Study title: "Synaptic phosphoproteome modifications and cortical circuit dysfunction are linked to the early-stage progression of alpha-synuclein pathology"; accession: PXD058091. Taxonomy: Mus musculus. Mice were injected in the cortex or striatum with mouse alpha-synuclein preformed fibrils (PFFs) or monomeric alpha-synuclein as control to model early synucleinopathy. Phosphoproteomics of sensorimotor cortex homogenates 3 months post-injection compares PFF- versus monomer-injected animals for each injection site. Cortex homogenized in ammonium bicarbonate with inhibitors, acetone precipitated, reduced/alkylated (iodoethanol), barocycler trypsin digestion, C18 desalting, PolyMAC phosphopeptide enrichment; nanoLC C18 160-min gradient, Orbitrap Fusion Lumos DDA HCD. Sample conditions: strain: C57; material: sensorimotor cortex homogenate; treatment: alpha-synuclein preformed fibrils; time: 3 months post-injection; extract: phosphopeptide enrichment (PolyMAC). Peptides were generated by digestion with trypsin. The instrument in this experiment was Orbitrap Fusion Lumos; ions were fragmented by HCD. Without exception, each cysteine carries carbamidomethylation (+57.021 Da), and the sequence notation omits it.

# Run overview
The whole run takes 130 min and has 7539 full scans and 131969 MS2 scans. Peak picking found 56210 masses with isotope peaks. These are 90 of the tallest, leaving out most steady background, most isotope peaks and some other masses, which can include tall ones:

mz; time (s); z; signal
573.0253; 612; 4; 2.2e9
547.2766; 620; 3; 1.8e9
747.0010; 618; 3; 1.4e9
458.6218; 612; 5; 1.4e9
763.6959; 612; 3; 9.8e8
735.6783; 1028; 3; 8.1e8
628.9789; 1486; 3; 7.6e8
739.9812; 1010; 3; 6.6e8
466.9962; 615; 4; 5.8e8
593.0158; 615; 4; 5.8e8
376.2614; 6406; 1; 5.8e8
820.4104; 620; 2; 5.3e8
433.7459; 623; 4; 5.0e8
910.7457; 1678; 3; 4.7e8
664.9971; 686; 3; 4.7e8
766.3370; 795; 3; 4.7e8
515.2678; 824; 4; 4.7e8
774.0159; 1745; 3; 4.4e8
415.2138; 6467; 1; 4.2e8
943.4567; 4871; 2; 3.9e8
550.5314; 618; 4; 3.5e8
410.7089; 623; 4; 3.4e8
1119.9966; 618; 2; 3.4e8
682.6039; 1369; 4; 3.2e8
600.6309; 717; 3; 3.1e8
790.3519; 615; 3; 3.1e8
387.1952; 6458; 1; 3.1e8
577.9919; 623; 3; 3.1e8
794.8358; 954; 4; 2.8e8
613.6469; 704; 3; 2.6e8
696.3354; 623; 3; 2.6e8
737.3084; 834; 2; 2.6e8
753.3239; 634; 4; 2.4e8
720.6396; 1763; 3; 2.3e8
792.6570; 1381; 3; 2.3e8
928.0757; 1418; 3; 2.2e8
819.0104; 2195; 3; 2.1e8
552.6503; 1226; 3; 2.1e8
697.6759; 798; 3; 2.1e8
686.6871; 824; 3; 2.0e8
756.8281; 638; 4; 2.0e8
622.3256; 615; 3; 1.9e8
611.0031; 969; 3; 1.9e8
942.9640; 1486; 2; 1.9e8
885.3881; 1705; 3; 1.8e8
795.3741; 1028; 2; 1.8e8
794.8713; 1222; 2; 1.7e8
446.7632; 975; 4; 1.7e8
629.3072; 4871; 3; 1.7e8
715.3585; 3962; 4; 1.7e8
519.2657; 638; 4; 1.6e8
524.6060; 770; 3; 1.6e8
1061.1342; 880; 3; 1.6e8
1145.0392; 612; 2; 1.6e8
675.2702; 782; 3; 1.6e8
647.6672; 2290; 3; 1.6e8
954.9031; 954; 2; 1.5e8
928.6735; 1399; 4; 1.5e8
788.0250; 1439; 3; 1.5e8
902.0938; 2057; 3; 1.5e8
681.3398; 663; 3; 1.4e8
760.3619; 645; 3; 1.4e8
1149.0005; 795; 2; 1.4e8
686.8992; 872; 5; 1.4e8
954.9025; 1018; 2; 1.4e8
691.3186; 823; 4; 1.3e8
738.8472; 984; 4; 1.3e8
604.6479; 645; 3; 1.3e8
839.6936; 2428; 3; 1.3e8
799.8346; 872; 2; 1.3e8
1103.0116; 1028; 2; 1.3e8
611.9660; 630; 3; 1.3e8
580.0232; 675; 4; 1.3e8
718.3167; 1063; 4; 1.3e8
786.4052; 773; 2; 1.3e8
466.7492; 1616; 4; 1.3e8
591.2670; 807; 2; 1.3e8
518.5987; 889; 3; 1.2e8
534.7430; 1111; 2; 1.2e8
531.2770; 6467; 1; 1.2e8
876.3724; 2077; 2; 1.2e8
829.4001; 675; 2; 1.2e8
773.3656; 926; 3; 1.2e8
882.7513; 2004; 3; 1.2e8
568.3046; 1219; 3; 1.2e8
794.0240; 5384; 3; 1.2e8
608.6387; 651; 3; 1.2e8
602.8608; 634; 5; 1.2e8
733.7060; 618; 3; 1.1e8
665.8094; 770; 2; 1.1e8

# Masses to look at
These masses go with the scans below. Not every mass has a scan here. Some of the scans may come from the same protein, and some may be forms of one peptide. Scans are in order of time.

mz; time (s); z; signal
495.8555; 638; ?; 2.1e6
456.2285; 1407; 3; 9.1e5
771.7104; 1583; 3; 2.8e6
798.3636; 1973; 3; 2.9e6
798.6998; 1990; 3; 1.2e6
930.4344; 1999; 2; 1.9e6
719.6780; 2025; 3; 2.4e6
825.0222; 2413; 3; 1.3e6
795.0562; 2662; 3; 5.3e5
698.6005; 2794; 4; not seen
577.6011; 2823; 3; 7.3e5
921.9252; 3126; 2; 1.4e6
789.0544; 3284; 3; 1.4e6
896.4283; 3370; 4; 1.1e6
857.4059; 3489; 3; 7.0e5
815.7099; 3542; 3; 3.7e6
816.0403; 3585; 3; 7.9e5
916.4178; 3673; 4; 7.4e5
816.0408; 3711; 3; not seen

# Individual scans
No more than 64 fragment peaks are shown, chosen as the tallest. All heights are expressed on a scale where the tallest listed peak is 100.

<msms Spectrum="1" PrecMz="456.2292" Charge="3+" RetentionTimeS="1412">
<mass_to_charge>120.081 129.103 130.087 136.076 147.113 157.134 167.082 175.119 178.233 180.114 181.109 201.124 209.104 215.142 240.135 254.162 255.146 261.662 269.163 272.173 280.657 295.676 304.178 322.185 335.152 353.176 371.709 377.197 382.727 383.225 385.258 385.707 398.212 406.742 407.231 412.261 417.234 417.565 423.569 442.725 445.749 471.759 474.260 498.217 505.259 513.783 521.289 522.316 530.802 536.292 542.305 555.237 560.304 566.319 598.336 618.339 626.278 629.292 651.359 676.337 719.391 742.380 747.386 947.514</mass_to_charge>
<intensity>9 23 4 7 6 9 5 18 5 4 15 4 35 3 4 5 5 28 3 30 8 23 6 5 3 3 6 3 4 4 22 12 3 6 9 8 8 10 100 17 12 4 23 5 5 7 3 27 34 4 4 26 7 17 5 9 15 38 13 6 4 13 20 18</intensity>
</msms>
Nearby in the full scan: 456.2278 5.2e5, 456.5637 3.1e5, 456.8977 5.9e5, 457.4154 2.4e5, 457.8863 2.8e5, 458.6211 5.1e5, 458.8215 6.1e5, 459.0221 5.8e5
Peptide matches:
1. HALGGS(+79.97)LEHLPR | 99%
Protein: Coiled-coil domain-containing protein 85A (Ccdc85a, Q5SP85)
Explained peaks: 423.569 prec-H3PO4+++ | 209.104 b2 | 530.802 y10-H3PO4++ | 272.173 y2 | 261.662 y4++ | 522.316 y4 | 474.260 y9-H3PO4++ | 385.258 y3 | 747.386 b8-H3PO4 | 175.119 y1 | 947.514 y9-H3PO4 | 566.319 y11-H3PO4++ | 442.725 b9-H3PO4++ | 181.109 a2 | 651.359 y5 | 445.749 y8-H3PO4++ | 618.339 b7-H3PO4 | 417.234 y7-H3PO4++ | 304.178 b3-H2O | 254.162 y2-H2O | 322.185 b3 | 255.146 y2-NH3 | 382.727 y6++

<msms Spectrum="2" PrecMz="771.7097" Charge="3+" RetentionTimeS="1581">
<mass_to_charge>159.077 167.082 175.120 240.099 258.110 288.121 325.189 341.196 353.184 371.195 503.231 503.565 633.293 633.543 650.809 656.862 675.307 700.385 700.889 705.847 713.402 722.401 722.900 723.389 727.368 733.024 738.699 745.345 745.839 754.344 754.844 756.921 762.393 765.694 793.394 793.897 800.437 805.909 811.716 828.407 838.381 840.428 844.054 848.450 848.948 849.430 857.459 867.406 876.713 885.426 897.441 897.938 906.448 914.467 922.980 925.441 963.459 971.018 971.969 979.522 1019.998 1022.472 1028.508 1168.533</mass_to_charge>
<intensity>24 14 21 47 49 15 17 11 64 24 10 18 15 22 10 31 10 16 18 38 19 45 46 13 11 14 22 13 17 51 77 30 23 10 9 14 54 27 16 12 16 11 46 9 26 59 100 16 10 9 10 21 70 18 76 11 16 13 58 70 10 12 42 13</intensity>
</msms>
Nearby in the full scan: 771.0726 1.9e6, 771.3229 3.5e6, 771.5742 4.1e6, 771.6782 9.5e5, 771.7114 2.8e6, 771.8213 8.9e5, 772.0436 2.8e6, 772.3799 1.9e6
Peptide matches:
1. EQLMNSSLGS(+79.97)GTASLRSNPKR | 30%
2. EQLMNSSLGSGTASLRS(+79.97)NPKR | 25%
3. EQLMNSSLGSGTAS(+79.97)LRSNPKR | 25%
4. EQLMNSSLGSGT(+79.97)ASLRSNPKR | 10%
Protein: Disks large homolog 4 (Dlg4, Q62108)
Explained peaks for the leading candidate: 857.459 y17-H3PO4++ | 922.980 y18-H3PO4++ | 906.448 y17++ | 979.522 y19-H3PO4++ | 353.184 b3-H2O | 849.430 y16++ | 971.969 y18++ | 800.437 y16-H3PO4++ | 258.110 b2 | 240.099 b2-H2O | 1028.508 y19++ | 705.847 y13++ | 656.862 y13-H3PO4++ | 756.921 y15-H3PO4++ | 805.909 y15++ | 159.077 int GT | 371.195 b3 | 762.393 y14++ | 897.938 y17-NH3++ | 175.120 y1 | 713.402 y14-H3PO4++ | 963.459 y18-NH3++ | 840.428 y16-H2O++ | 1019.998 y19-NH3++ | 897.441 y17-H2O++ | 885.426 b8-H2O

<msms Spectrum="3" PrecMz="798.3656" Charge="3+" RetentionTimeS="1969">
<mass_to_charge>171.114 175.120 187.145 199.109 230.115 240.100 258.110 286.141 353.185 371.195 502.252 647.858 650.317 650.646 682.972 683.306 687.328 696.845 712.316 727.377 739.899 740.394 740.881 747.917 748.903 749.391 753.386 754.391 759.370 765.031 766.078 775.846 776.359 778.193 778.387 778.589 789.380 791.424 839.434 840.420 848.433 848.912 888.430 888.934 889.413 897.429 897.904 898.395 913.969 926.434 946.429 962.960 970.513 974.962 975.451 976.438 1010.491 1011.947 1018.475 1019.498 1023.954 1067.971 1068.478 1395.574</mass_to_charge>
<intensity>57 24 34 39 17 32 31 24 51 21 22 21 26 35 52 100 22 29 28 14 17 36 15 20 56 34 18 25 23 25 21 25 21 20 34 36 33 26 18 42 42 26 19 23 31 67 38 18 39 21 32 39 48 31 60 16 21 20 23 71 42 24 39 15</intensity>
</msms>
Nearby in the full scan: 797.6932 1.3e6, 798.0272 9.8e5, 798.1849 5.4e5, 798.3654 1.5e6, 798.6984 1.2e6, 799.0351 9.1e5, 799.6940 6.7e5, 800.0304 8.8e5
Peptide matches:
1. EQLMNSSLGS(+79.97)GTAS(+79.97)LRSNPKR | 25%
2. EQLMNSSLGSGTAS(+79.97)LRS(+79.97)NPKR | 20%
3. EQLMNSSLGS(+79.97)GTASLRS(+79.97)NPKR | 20%
4. EQLMNSSLGS(+79.97)GT(+79.97)ASLRSNPKR | 10%
Protein: Disks large homolog 4 (Dlg4, Q62108), if the peptide is right
Explained peaks for the leading candidate: 897.429 y17-H3PO4++ | 353.185 b3-H2O | 840.420 y16-H3PO4++ | 962.960 y18-H3PO4++ | 1068.478 y19++ | 240.100 b2-H2O | 946.429 y17++ | 889.413 y16++ | 258.110 b2 | 696.845 y13-H3PO4++ | 175.120 y1 | 371.195 b3 | 1011.947 y18++ | 753.386 y14-H3PO4++ | 230.115 a2

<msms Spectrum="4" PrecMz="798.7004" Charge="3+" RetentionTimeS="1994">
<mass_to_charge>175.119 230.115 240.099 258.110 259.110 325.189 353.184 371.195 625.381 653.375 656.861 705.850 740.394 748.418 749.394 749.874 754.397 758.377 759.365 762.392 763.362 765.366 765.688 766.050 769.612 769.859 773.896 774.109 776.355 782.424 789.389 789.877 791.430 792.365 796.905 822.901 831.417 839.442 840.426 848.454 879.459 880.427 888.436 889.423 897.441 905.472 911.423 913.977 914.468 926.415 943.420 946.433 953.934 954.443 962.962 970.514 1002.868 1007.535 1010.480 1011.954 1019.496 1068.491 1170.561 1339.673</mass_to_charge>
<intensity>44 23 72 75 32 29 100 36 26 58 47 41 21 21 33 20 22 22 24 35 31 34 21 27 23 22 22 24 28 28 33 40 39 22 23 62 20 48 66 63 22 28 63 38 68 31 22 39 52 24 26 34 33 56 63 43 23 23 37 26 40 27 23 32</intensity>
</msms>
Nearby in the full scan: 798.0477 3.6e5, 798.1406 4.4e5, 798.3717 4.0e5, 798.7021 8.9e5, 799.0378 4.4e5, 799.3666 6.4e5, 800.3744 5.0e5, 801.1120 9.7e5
Peptide matches:
1. EQLMNSS(+79.97)LGS(+79.97)GTASLRSNPKR as its M+1 isotope | 35%
2. EQLMNSS(+79.97)LGSGTAS(+79.97)LRSNPKR as its M+1 isotope | 20%
3. EQLMNSS(+79.97)LGSGTASLRS(+79.97)NPKR as its M+1 isotope | 15%
4. EQLMNSS(+79.97)LGSGT(+79.97)ASLRSNPKR as its M+1 isotope | 10%
Protein: Disks large homolog 4 (Dlg4, Q62108)
Explained peaks for the leading candidate: 353.184 b3-H2O | 258.110 b2 | 240.099 b2-H2O | 897.441 y17-H3PO4++ | 840.426 y16-H3PO4++ | 962.962 y18-H3PO4++ | 656.861 y13-H3PO4++ | 175.119 y1 | 705.850 y13++ | 1019.496 y19-H3PO4++ | 371.195 b3 | 762.392 y14++ | 946.433 y17++ | 1068.491 y19++ | 1011.954 y18++ | 230.115 a2 | 796.905 y15-H3PO4++ | 792.365 prec-H2O+++

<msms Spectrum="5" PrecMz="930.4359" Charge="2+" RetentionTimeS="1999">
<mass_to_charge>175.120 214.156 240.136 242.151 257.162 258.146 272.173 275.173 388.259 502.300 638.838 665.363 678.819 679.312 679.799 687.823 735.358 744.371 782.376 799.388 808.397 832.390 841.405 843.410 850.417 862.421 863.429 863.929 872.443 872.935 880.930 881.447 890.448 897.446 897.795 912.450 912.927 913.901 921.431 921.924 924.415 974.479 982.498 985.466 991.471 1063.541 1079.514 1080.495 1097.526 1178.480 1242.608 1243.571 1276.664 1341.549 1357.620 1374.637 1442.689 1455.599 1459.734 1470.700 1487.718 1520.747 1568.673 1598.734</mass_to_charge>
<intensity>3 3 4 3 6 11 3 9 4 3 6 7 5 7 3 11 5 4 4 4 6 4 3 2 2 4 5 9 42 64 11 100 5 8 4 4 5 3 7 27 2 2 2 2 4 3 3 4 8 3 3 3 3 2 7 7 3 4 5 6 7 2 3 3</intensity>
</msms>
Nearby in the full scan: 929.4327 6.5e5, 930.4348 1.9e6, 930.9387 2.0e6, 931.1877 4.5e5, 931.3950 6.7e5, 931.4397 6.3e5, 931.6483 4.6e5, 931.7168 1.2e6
Peptide matches:
1. QLEDGRTLS(+79.97)DYNIQK | 50%
2. QLEDGRT(+79.97)LSDYNIQK | 50%
Protein: Ubiquitin-ribosomal protein eS31 fusion protein (Rps27a, P62983) (or a close relative)
Explained peaks for the leading candidate: 881.447 prec-H3PO4++ | 921.924 prec-NH3++ | 687.823 y11++ | 258.146 y2-NH3 | 275.173 y2 | 1097.526 b10-H3PO4 | 921.431 prec-H2O++ | 1374.637 y11 | 1357.620 y11-NH3 | 665.363 y5 | 1487.718 b13-H3PO4 | 679.312 y11-NH3++ | 638.838 y11-H3PO4++ | 257.162 y2-H2O | 808.397 b14-H3PO4++ | 678.819 y11-H2O++ | 744.371 b13-H3PO4++ | 782.376 b7-H2O | 1455.599 b12-NH3 | 388.259 y3 | 242.151 b2 | 1568.673 b13-NH3 | 214.156 a2 | 1276.664 y11-H3PO4 | 502.300 y4 | 1063.541 y9-H3PO4 | 1178.480 b10-NH3 | 1520.747 y13-H3PO4 | 1341.549 b11-NH3 | 982.498 b9-H3PO4

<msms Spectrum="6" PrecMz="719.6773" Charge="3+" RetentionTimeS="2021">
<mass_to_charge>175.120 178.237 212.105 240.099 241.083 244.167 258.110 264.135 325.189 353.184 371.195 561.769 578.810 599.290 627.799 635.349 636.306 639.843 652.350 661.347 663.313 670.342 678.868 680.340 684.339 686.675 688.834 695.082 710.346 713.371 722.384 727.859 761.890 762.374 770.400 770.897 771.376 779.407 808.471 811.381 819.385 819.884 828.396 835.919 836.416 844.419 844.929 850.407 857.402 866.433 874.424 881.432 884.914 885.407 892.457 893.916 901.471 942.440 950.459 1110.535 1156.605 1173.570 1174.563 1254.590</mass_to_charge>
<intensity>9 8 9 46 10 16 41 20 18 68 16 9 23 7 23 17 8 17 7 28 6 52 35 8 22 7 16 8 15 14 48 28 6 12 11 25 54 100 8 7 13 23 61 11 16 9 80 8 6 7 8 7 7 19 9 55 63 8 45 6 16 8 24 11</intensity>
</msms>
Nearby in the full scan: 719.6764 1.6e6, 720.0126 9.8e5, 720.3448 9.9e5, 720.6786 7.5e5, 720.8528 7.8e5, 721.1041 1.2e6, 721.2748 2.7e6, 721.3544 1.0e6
Peptide matches:
1. EQLMNSSLGSGTASLRS(+79.97)NPK | 50%
2. EQLMNSSLGSGTAS(+79.97)LRSNPK | 45%
Protein: Disks large homolog 4 (Dlg4, Q62108)
Explained peaks for the leading candidate: 779.407 y16-H3PO4++ | 844.929 y17-H3PO4++ | 353.184 b3-H2O | 901.471 y18-H3PO4++ | 828.396 y16++ | 893.916 y17++ | 771.376 y15++ | 722.384 y15-H3PO4++ | 240.099 b2-H2O | 950.459 y18++ | 258.110 b2 | 678.868 y14-H3PO4++ | 727.859 y14++ | 578.810 y12-H3PO4++ | 819.884 y16-NH3++ | 627.799 y12++ | 684.339 y13++ | 635.349 y13-H3PO4++ | 371.195 b3 | 1156.605 y12-H3PO4 | 244.167 y2 | 819.385 y16-H2O++ | 762.374 y15-H2O++ | 1254.590 y12 | 241.083 b2-NH3 | 212.105 int NP | 942.440 b9-H2O | 599.290 y11++ | 884.914 y17-H2O++ | 881.432 y7 | 1110.535 y10

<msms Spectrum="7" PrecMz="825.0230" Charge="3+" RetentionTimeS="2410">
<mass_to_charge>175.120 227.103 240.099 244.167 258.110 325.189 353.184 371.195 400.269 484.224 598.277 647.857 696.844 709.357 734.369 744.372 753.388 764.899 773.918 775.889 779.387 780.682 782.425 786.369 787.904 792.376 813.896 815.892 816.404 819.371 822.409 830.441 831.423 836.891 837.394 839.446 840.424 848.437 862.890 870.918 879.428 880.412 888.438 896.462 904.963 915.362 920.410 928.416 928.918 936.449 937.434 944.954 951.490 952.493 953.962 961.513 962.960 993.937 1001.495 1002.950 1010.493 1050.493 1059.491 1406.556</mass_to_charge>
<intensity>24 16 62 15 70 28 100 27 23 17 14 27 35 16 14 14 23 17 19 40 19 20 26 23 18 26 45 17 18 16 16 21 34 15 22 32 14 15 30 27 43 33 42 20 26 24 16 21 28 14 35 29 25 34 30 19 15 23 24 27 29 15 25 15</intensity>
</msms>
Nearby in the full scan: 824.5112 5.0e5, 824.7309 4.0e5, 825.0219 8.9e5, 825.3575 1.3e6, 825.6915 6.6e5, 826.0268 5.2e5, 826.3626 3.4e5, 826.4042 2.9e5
Peptide matches:
1. EQLMNSS(+79.97)LGS(+79.97)GTASLRS(+79.97)NPKR | 25%
2. EQLMNSS(+79.97)LGS(+79.97)GTAS(+79.97)LRSNPKR | 20%
3. EQLMNSS(+79.97)LGS(+79.97)GT(+79.97)ASLRSNPKR | 15%
4. EQLMNSS(+79.97)LGSGTAS(+79.97)LRS(+79.97)NPKR | 15%
Protein: Disks large homolog 4 (Dlg4, Q62108), if the peptide is right
Explained peaks for the leading candidate: 353.184 b3-H2O | 258.110 b2 | 240.099 b2-H2O | 696.844 y13-H3PO4++ | 937.434 y17-H3PO4++ | 880.412 y16-H3PO4++ | 1002.950 y18-H3PO4++ | 371.195 b3 | 1059.491 y19-H3PO4++ | 175.120 y1 | 753.388 y14-H3PO4++ | 400.269 y3 | 837.394 y15-H3PO4++ M+1 | 484.224 b4-H2O | 836.891 y15-H3PO4++

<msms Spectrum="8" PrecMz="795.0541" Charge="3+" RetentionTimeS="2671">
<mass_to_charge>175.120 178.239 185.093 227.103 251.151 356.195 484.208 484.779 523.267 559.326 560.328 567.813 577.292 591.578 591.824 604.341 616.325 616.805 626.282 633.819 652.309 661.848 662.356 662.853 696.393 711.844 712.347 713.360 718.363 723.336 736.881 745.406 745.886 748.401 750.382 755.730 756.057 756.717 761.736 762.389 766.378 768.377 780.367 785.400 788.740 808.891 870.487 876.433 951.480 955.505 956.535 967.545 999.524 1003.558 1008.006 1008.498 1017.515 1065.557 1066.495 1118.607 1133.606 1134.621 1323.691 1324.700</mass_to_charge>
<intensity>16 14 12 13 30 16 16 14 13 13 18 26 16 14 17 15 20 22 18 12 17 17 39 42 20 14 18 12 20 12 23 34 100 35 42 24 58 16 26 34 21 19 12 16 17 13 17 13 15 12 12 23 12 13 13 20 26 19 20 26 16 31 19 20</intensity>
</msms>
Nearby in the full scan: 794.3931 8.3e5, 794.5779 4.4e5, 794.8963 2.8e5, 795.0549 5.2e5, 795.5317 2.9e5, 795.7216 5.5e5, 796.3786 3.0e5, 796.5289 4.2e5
Peptide matches:
1. IHDLREQLM(+15.99)NSS(+79.97)LGSGTASLR as its M+2 isotope | 40%
2. IHDLREQLM(+15.99)NS(+79.97)SLGSGTASLR as its M+2 isotope | 40%
Protein: Disks large homolog 4 (Dlg4, Q62108), if the peptide is right
Explained peaks for the leading candidate: 748.401 y8 | 251.151 b2 | 712.347 b12-H3PO4++ M+1 | 175.120 y1 | 604.341 y6 | 711.844 b12-H3PO4++ | 633.819 b10++

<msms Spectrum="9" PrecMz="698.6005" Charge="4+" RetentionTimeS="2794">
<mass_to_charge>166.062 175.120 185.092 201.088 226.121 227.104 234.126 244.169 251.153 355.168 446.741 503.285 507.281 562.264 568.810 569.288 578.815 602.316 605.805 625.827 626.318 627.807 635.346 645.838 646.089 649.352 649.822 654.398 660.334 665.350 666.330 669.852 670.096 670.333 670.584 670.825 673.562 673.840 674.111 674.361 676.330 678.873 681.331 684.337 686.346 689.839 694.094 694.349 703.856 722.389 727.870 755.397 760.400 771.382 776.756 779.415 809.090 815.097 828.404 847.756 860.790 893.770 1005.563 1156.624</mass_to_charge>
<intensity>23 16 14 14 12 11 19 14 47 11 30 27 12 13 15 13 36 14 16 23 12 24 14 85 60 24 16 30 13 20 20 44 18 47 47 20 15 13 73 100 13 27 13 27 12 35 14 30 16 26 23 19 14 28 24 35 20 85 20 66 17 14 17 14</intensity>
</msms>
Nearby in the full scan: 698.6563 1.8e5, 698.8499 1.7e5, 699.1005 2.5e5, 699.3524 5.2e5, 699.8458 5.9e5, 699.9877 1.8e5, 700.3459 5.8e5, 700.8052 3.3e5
Peptide matches:
1. IHDLREQLMNSSLGSGTASLRS(+79.97)NPK | 25%
2. IHDLREQLMNSSLGSGTAS(+79.97)LRSNPK | 25%
3. IHDLREQLMNSSLGS(+79.97)GTASLRSNPK | 25%
4. IHDLREQLMNSSLGSGT(+79.97)ASLRSNPK | 10%
Protein: Disks large homolog 4 (Dlg4, Q62108)
Explained peaks for the leading candidate: 674.361 prec-H3PO4++++ M+1 | 674.111 prec-H3PO4++++ | 847.756 y23+++ | 251.153 b2 | 670.333 y24++++ | 670.584 y24++++ M+1 | 578.815 y12-H3PO4++ | 779.415 y16-H3PO4++ | 446.741 b7++ | 694.349 prec-NH3++++ | 771.382 y15++ | 503.285 b8++ | 678.873 y14-H3PO4++ | 722.389 y15-H3PO4++ | 627.807 y12++ | 727.870 y14++ | 625.827 b10++ | 828.404 y16++ | 1005.563 b8 | 703.856 b12-H2O++ | 568.810 b9++ | 244.169 y2 | 760.400 b13-H2O++ | 1156.624 y12-H3PO4 | 660.334 b11-H2O++

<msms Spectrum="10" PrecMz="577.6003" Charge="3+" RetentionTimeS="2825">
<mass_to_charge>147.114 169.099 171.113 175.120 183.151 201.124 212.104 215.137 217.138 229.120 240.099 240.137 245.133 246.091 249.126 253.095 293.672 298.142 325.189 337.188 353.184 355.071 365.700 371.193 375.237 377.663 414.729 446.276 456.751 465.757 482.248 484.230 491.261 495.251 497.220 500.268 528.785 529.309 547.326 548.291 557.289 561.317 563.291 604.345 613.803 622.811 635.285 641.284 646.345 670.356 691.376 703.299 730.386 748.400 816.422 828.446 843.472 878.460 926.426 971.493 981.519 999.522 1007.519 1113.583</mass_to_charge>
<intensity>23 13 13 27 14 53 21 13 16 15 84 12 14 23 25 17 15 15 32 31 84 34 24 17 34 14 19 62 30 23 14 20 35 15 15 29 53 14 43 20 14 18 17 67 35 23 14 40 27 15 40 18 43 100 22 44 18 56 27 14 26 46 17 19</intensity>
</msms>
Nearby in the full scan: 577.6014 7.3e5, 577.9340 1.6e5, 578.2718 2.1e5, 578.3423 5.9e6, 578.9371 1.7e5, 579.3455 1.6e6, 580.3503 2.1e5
Peptide matches:
1. EQLMNSS(+79.97)LGSGTASLR | 80%
2. EQLMNS(+79.97)SLGSGTASLR | 15%
3. EQLMNSSLGS(+79.97)GTASLR | 5%
Protein: Disks large homolog 4 (Dlg4, Q62108)
Explained peaks for the leading candidate: 748.400 y8 | 353.184 b3-H2O | 240.099 b2-H2O | 604.345 y6 | 446.276 y4 | 201.124 int SL | 730.386 y8-H2O | 547.326 y5 | 691.376 y7 | 375.237 y3 | 337.188 y7-H2O++ | 175.120 y1 | 365.700 y8-H2O++ | 246.091 int MN | 465.757 y10-H3PO4++ | 484.230 b4-H2O | 843.472 y9-H2O | 371.193 b3 | 217.138 int LM-CO | 293.672 y6-H2O++ | 529.309 y5-H2O | 245.133 int LM | 171.113 int LG

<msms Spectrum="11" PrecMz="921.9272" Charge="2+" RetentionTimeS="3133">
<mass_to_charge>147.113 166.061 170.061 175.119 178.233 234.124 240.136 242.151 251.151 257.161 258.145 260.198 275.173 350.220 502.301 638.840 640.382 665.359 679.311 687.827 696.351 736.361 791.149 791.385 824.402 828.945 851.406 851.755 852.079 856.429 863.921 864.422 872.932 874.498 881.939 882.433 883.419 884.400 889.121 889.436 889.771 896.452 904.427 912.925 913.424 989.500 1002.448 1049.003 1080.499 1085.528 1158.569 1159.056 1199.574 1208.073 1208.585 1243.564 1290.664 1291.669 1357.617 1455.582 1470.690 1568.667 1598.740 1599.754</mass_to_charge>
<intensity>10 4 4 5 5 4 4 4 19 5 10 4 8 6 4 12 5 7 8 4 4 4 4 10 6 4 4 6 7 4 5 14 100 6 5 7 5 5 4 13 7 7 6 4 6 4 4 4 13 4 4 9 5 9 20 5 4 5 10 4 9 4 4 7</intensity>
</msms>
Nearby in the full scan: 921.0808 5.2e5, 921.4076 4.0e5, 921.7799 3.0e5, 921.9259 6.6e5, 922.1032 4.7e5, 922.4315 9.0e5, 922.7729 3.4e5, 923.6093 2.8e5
Peptide matches:
1. (-17.03)-QLEDGRTLS(+79.97)DYNIQK | 95%
Protein: Ubiquitin-ribosomal protein eS31 fusion protein (Rps27a, P62983) (or a close relative)
Explained peaks: 872.932 prec-H3PO4++ | 1080.499 b10-H3PO4 | 638.840 y11-H3PO4++ | 1357.617 b12-H3PO4 | 258.145 y2-NH3 | 147.113 y1 | 1470.690 b13-H3PO4 | 679.311 b12-H3PO4++ | 275.173 y2 | 1599.754 b14-H3PO4 M+1 | 896.452 b8 | 665.359 y5 | 913.424 prec-H2O++ M+1 | 1243.564 b11-H3PO4 | 257.161 y2-H2O | 502.301 y4 | 912.925 prec-H2O++ | 1455.582 b12 | 1598.740 b14-H3PO4 | 1568.667 b13 | 696.351 y12-H3PO4++ | 687.827 y11++ | 242.151 int IQ

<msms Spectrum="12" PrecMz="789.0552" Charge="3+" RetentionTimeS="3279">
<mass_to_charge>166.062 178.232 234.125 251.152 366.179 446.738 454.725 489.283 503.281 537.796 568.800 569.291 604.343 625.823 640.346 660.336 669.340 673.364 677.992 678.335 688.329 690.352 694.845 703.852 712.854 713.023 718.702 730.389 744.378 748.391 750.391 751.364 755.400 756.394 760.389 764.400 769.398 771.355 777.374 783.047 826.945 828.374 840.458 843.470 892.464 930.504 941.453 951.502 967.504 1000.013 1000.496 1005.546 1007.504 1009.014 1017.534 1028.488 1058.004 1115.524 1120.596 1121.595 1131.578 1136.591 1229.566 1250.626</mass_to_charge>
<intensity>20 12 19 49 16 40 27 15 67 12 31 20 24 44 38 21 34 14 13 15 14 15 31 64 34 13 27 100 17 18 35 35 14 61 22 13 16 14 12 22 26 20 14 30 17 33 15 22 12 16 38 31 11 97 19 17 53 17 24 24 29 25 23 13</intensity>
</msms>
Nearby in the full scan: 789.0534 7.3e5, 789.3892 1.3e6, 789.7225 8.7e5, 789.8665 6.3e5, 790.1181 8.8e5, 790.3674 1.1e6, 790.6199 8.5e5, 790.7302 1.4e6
Peptide matches:
1. IHDLREQLMNSSLGS(+79.97)GTASLR | 85%
2. IHDLREQLMNSSLGSGTAS(+79.97)LR | 10%
3. IHDLREQLMNSSLGSGT(+79.97)ASLR | 5%
Protein: Disks large homolog 4 (Dlg4, Q62108)
Explained peaks for the leading candidate: 730.389 y8-H3PO4 | 1009.014 y19-H3PO4++ | 503.281 b8++ | 703.852 b12-H2O++ | 756.394 prec-H3PO4+++ | 1058.004 y19++ | 251.152 b2 | 625.823 b10++ | 446.738 b7++ | 1000.496 y18++ | 751.364 y20+++ | 712.854 b12++ | 669.340 b11++ | 930.504 y10-H3PO4 | 1005.546 b8 | 568.800 b9++ | 843.470 y9-H3PO4 | 1131.578 y12-H3PO4 | 1136.591 b9 | 604.343 y6 | 1229.566 y12 | 783.047 prec-H2O+++ | 760.389 b13-H2O++ | 951.502 y18-H3PO4++ | 660.336 b11-H2O++ | 828.374 y8 | 1017.534 y11-H3PO4 | 1115.524 y11 | 892.464 b7 | 1028.488 y10 | 769.398 b13++ | 366.179 b3 | 941.453 y9 | 673.364 y7-H3PO4 | 771.355 y7 | 764.400 b6 | 1250.626 b10

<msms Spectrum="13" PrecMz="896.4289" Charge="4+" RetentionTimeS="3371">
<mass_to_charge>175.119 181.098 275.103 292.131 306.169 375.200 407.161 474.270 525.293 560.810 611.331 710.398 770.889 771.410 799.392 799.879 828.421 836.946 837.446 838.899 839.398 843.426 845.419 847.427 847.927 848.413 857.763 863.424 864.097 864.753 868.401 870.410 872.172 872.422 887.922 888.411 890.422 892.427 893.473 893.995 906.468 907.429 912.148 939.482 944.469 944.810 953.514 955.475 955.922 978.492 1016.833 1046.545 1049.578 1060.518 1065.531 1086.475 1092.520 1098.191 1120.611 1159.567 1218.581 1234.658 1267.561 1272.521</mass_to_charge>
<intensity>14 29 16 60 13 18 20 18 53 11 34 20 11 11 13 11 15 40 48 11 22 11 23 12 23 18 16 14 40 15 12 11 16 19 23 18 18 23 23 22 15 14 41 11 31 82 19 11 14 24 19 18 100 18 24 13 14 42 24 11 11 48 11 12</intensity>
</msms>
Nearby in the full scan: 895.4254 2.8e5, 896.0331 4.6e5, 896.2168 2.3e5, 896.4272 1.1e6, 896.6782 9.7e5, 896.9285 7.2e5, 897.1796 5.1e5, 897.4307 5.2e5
Peptide matches:
1. YQDEDTPPLEHS(+79.97)PAHLPNQVNAPELVHVAER | 50%
2. YQDEDT(+79.97)PPLEHSPAHLPNQVNAPELVHVAER | 40%
Protein: a variant or close relative of Disks large homolog 4 (Dlg4, Q62108)
Explained peaks for the leading candidate: 1049.578 y9 | 944.810 y25+++ M+1 | 292.131 b2 | 525.293 y9++ | 1234.658 y11 | 837.446 y15++ M+1 | 836.946 y15++ | 611.331 y5 | 944.469 y25+++ | 1120.611 y10 | 710.398 y6 | 407.161 b3 | 953.514 y17-NH3++ | 474.270 y4 | 375.200 y3 | 275.103 b2-NH3 | 175.119 y1 | 306.169 y5++ | 560.810 y10++ | 1267.561 b22++ | 1218.581 b22-H3PO4++

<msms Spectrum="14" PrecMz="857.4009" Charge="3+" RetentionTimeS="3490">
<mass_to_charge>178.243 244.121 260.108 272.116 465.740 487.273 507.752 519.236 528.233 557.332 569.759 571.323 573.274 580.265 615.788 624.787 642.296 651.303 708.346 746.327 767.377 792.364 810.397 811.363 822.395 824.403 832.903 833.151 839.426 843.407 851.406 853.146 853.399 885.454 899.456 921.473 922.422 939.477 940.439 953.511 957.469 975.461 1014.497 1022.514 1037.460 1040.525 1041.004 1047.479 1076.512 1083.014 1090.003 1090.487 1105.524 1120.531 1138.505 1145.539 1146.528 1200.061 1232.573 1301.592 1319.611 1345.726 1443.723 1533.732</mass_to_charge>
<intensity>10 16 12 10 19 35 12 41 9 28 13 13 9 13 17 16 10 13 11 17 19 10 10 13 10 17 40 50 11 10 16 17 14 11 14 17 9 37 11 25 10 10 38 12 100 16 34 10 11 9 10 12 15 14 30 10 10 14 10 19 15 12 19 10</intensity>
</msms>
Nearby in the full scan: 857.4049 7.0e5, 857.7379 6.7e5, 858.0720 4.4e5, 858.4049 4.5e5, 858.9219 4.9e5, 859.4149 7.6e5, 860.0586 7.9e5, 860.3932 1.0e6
Peptide matches:
1. KMQVPTAEEMSSLTPESS(+79.97)PELAK | 60%
2. KMQVPTAEEMSSLTPES(+79.97)SPELAK | 25%
Protein: Serine/threonine-protein kinase BRSK1 (Brsk1, Q5RJI5)
Explained peaks for the leading candidate: 1037.460 y9 | 519.236 y9++ | 1014.497 b9 | 939.477 y9-H3PO4 | 487.273 b4 | 1138.505 y10 | 557.332 y5 | 767.377 b14++ | 1301.592 b12-H2O | 1040.525 y10-H3PO4 | 1319.611 b12 | 569.759 y10++ | 651.303 b12-H2O++ | 811.363 y7 | 260.108 int MQ | 507.752 b9++ | 885.454 b8 | 1533.732 b14 | 1145.539 b10 | 1232.573 b11 | 573.274 b10++ | 528.233 int PTAEE

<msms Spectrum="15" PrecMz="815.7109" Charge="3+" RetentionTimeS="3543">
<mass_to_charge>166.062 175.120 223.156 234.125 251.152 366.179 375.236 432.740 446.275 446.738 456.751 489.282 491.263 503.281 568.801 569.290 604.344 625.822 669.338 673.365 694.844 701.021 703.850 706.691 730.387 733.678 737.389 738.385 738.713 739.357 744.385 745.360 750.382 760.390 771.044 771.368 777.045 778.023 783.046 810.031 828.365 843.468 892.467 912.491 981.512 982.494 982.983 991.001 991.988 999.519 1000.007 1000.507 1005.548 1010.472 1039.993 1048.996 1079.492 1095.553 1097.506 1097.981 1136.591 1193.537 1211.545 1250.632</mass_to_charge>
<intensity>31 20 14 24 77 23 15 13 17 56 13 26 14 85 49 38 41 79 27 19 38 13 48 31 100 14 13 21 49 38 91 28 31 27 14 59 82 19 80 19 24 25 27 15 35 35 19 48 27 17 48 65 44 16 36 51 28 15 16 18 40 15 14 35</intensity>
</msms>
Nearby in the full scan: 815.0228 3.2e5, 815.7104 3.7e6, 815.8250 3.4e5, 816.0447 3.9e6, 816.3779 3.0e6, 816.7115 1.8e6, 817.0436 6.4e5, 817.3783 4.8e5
Compared with scan 12, this peptide measures about 79.97 Da heavier. Shared peaks include that scan's b8++, b9, b9++, b10, b10++, b11++, y6 and y8. Shifted by that mass, divided by the ion's charge: scan 12's y19++ to 1097.981.
Peptide matches:
1. IHDLREQLMNSS(+79.97)LGS(+79.97)GTASLR | 95%
Protein: Disks large homolog 4 (Dlg4, Q62108)
Explained peaks: 730.387 y8-H3PO4 | 503.281 b8++ | 783.046 prec-H3PO4+++ | 625.822 b10++ | 251.152 b2 | 446.738 b7++ | 1048.996 y19-H3PO4++ | 568.801 b9++ | 703.850 b12-H3PO4++ | 1005.548 b8 | 604.344 y6 | 1136.591 b9 | 1250.632 b10 | 760.390 b13-H3PO4++ | 892.467 b7 | 669.338 b11++ | 843.468 y9-H3PO4 | 828.365 y8 | 366.179 b3 | 175.120 y1 | 810.031 prec-NH3+++ | 673.365 y7-H3PO4 | 1097.981 y19++ | 446.275 y4 | 1010.472 y10-H3PO4 | 1097.506 y11-H3PO4 | 375.236 y3 | 223.156 a2 | 1211.545 y12-H3PO4

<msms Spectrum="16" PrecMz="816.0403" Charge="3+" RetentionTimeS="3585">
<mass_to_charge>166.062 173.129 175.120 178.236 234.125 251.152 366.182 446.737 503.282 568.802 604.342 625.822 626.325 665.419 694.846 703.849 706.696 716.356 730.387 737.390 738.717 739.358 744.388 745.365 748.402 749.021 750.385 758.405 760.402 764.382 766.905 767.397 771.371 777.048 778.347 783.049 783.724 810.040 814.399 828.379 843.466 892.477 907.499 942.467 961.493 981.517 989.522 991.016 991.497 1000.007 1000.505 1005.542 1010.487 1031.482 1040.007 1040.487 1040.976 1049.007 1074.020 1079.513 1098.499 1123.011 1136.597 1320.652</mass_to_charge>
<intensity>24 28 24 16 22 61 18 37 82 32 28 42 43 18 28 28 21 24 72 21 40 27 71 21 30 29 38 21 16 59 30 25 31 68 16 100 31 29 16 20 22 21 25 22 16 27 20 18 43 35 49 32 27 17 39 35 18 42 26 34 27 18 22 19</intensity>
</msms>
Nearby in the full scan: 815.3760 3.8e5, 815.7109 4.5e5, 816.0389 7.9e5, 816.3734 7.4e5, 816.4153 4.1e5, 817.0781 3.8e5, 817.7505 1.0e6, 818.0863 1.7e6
Peptide matches:
1. IHDLREQLMNSS(+79.97)LGS(+79.97)GTASLR as its M+1 isotope | 70%
2. IHDLREQLMNS(+79.97)SLGS(+79.97)GTASLR as its M+1 isotope | 15%
Protein: Disks large homolog 4 (Dlg4, Q62108)
Explained peaks for the leading candidate: 783.049 prec-H3PO4+++ | 503.282 b8++ | 730.387 y8-H3PO4 | 251.152 b2 | 626.325 b10++ M+1 | 991.497 y18-H3PO4++ | 625.822 b10++ | 1049.007 y19-H3PO4++ | 446.737 b7++ | 1040.487 y18++ | 1005.542 b8 | 568.802 b9++ | 810.040 prec-NH3+++ | 703.849 b12-H3PO4++ | 604.342 y6 | 1010.487 y10-H3PO4 | 175.120 y1 | 1136.597 b9 | 843.466 y9-H3PO4 | 892.477 b7 | 828.379 y8 | 1320.652 b11-NH3 | 366.182 b3 | 1031.482 y18-H2O++ | 760.402 b13-H3PO4++

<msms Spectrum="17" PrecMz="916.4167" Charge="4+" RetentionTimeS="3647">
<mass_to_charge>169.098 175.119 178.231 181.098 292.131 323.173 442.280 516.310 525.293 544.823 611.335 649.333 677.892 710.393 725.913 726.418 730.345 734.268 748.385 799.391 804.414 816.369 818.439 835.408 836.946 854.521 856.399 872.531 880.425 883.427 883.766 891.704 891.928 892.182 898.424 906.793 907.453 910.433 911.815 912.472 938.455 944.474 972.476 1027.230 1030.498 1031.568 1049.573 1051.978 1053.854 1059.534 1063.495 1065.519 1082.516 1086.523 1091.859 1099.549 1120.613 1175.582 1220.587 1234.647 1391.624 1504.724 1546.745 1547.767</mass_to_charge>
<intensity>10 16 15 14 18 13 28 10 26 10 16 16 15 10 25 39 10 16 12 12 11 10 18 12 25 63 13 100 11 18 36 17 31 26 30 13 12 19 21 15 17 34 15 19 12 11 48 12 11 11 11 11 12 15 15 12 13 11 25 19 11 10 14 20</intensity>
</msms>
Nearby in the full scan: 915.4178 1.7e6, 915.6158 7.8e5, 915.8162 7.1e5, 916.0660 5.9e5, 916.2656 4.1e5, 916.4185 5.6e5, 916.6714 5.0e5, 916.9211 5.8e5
Peptide matches:
1. YQDEDT(+79.97)PPLEHS(+79.97)PAHLPNQVNAPELVHVAER | 90%
Protein: a variant or close relative of Disks large homolog 4 (Dlg4, Q62108)
Explained peaks: 1049.573 y9 | 944.474 y25+++ | 891.928 prec-H3PO4++++ | 892.182 prec-H3PO4++++ M+1 | 525.293 y9++ | 836.946 y15++ | 1234.647 y11 | 292.131 b2 | 611.335 y5 | 734.268 b6-H3PO4 | 175.119 y1 | 1120.613 y10 | 1031.568 y9-H2O | 710.393 y6

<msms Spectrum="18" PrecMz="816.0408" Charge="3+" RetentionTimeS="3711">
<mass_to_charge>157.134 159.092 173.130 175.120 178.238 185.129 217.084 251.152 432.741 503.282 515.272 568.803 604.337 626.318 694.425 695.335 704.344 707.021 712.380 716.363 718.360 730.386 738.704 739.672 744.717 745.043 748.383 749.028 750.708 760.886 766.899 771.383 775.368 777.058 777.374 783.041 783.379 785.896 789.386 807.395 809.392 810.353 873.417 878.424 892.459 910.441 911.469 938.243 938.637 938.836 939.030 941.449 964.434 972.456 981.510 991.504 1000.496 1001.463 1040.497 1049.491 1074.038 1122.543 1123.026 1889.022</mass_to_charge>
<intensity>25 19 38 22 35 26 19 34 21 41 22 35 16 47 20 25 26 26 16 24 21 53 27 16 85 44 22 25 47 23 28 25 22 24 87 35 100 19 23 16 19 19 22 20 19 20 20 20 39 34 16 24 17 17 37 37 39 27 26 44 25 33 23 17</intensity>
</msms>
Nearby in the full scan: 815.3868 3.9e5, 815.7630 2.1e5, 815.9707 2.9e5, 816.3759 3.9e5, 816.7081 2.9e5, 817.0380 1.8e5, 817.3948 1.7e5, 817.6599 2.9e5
Against scan 15, the neutral mass is about 0.99 Da heavier. Shared peaks include scan 15's b2, b7, b8++, b9++, y1 and y6. Moved by the same mass, divided by the ion's charge: scan 15's b10++ to 626.318.
Peptide matches:
1. IHDLREQLMN(+0.98)S(+79.97)SLGS(+79.97)GTASLR | 80%
Protein: Disks large homolog 4 (Dlg4, Q62108), if the peptide is right
Explained peaks: 783.379 prec-H3PO4+++ | 730.386 y8-H3PO4 | 626.318 b10++ | 1049.491 y19-H3PO4++ | 503.282 b8++ | 568.803 b9++ | 251.152 b2 | 704.344 b12-H3PO4++ | 941.449 y9 | 789.386 b14-H3PO4++ | 760.886 b13-H3PO4++ | 175.120 y1 | 810.353 prec-NH3+++ | 892.459 b7 | 604.337 y6

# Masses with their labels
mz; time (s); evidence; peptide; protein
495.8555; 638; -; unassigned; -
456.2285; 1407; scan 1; HALGGS(+79.97)LEHLPR; Ccdc85a
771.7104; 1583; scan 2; EQLMNSSLGS(+79.97)GTASLRSNPKR (site uncertain); Dlg4
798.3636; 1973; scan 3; EQLMNSSLGS(+79.97)GTAS(+79.97)LRSNPKR (only a guess); Dlg4, if the peptide is right
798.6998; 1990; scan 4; EQLMNSS(+79.97)LGS(+79.97)GTASLRSNPKR as its M+1 isotope (site uncertain); Dlg4
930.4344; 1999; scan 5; QLEDGRTLS(+79.97)DYNIQK (site uncertain); Rps27a (or a close relative)
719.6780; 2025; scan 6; EQLMNSSLGSGTASLRS(+79.97)NPK (site uncertain); Dlg4
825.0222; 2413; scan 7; EQLMNSS(+79.97)LGS(+79.97)GTASLRS(+79.97)NPKR (only a guess); Dlg4, if the peptide is right
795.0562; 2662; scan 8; IHDLREQLM(+15.99)NSS(+79.97)LGSGTASLR as its M+2 isotope (only a guess); Dlg4, if the peptide is right
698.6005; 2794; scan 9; IHDLREQLMNSSLGSGTASLRS(+79.97)NPK (site uncertain); Dlg4
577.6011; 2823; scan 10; EQLMNSS(+79.97)LGSGTASLR (site uncertain); Dlg4
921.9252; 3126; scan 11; (-17.03)-QLEDGRTLS(+79.97)DYNIQK; Rps27a (or a close relative)
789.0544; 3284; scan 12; IHDLREQLMNSSLGS(+79.97)GTASLR (site uncertain); Dlg4
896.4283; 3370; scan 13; YQDEDTPPLEHS(+79.97)PAHLPNQVNAPELVHVAER (site uncertain); a variant or close relative of Dlg4
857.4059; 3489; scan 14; KMQVPTAEEMSSLTPESS(+79.97)PELAK (site uncertain); Brsk1
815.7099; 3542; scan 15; IHDLREQLMNSS(+79.97)LGS(+79.97)GTASLR; Dlg4
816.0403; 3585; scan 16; IHDLREQLMNSS(+79.97)LGS(+79.97)GTASLR as its M+1 isotope (site uncertain); Dlg4
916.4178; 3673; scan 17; YQDEDT(+79.97)PPLEHS(+79.97)PAHLPNQVNAPELVHVAER; a variant or close relative of Dlg4
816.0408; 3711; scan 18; IHDLREQLMN(+0.98)S(+79.97)SLGS(+79.97)GTASLR (uncertain); Dlg4, if the peptide is right

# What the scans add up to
- Scans 2, 4, 6, 9, 10, 12, 13, 15, 16 and 17: 6 peptides of Disks large homolog 4 (Dlg4, Q62108) or of its close relatives. Scans 3, 7, 8 and 18 may belong here too.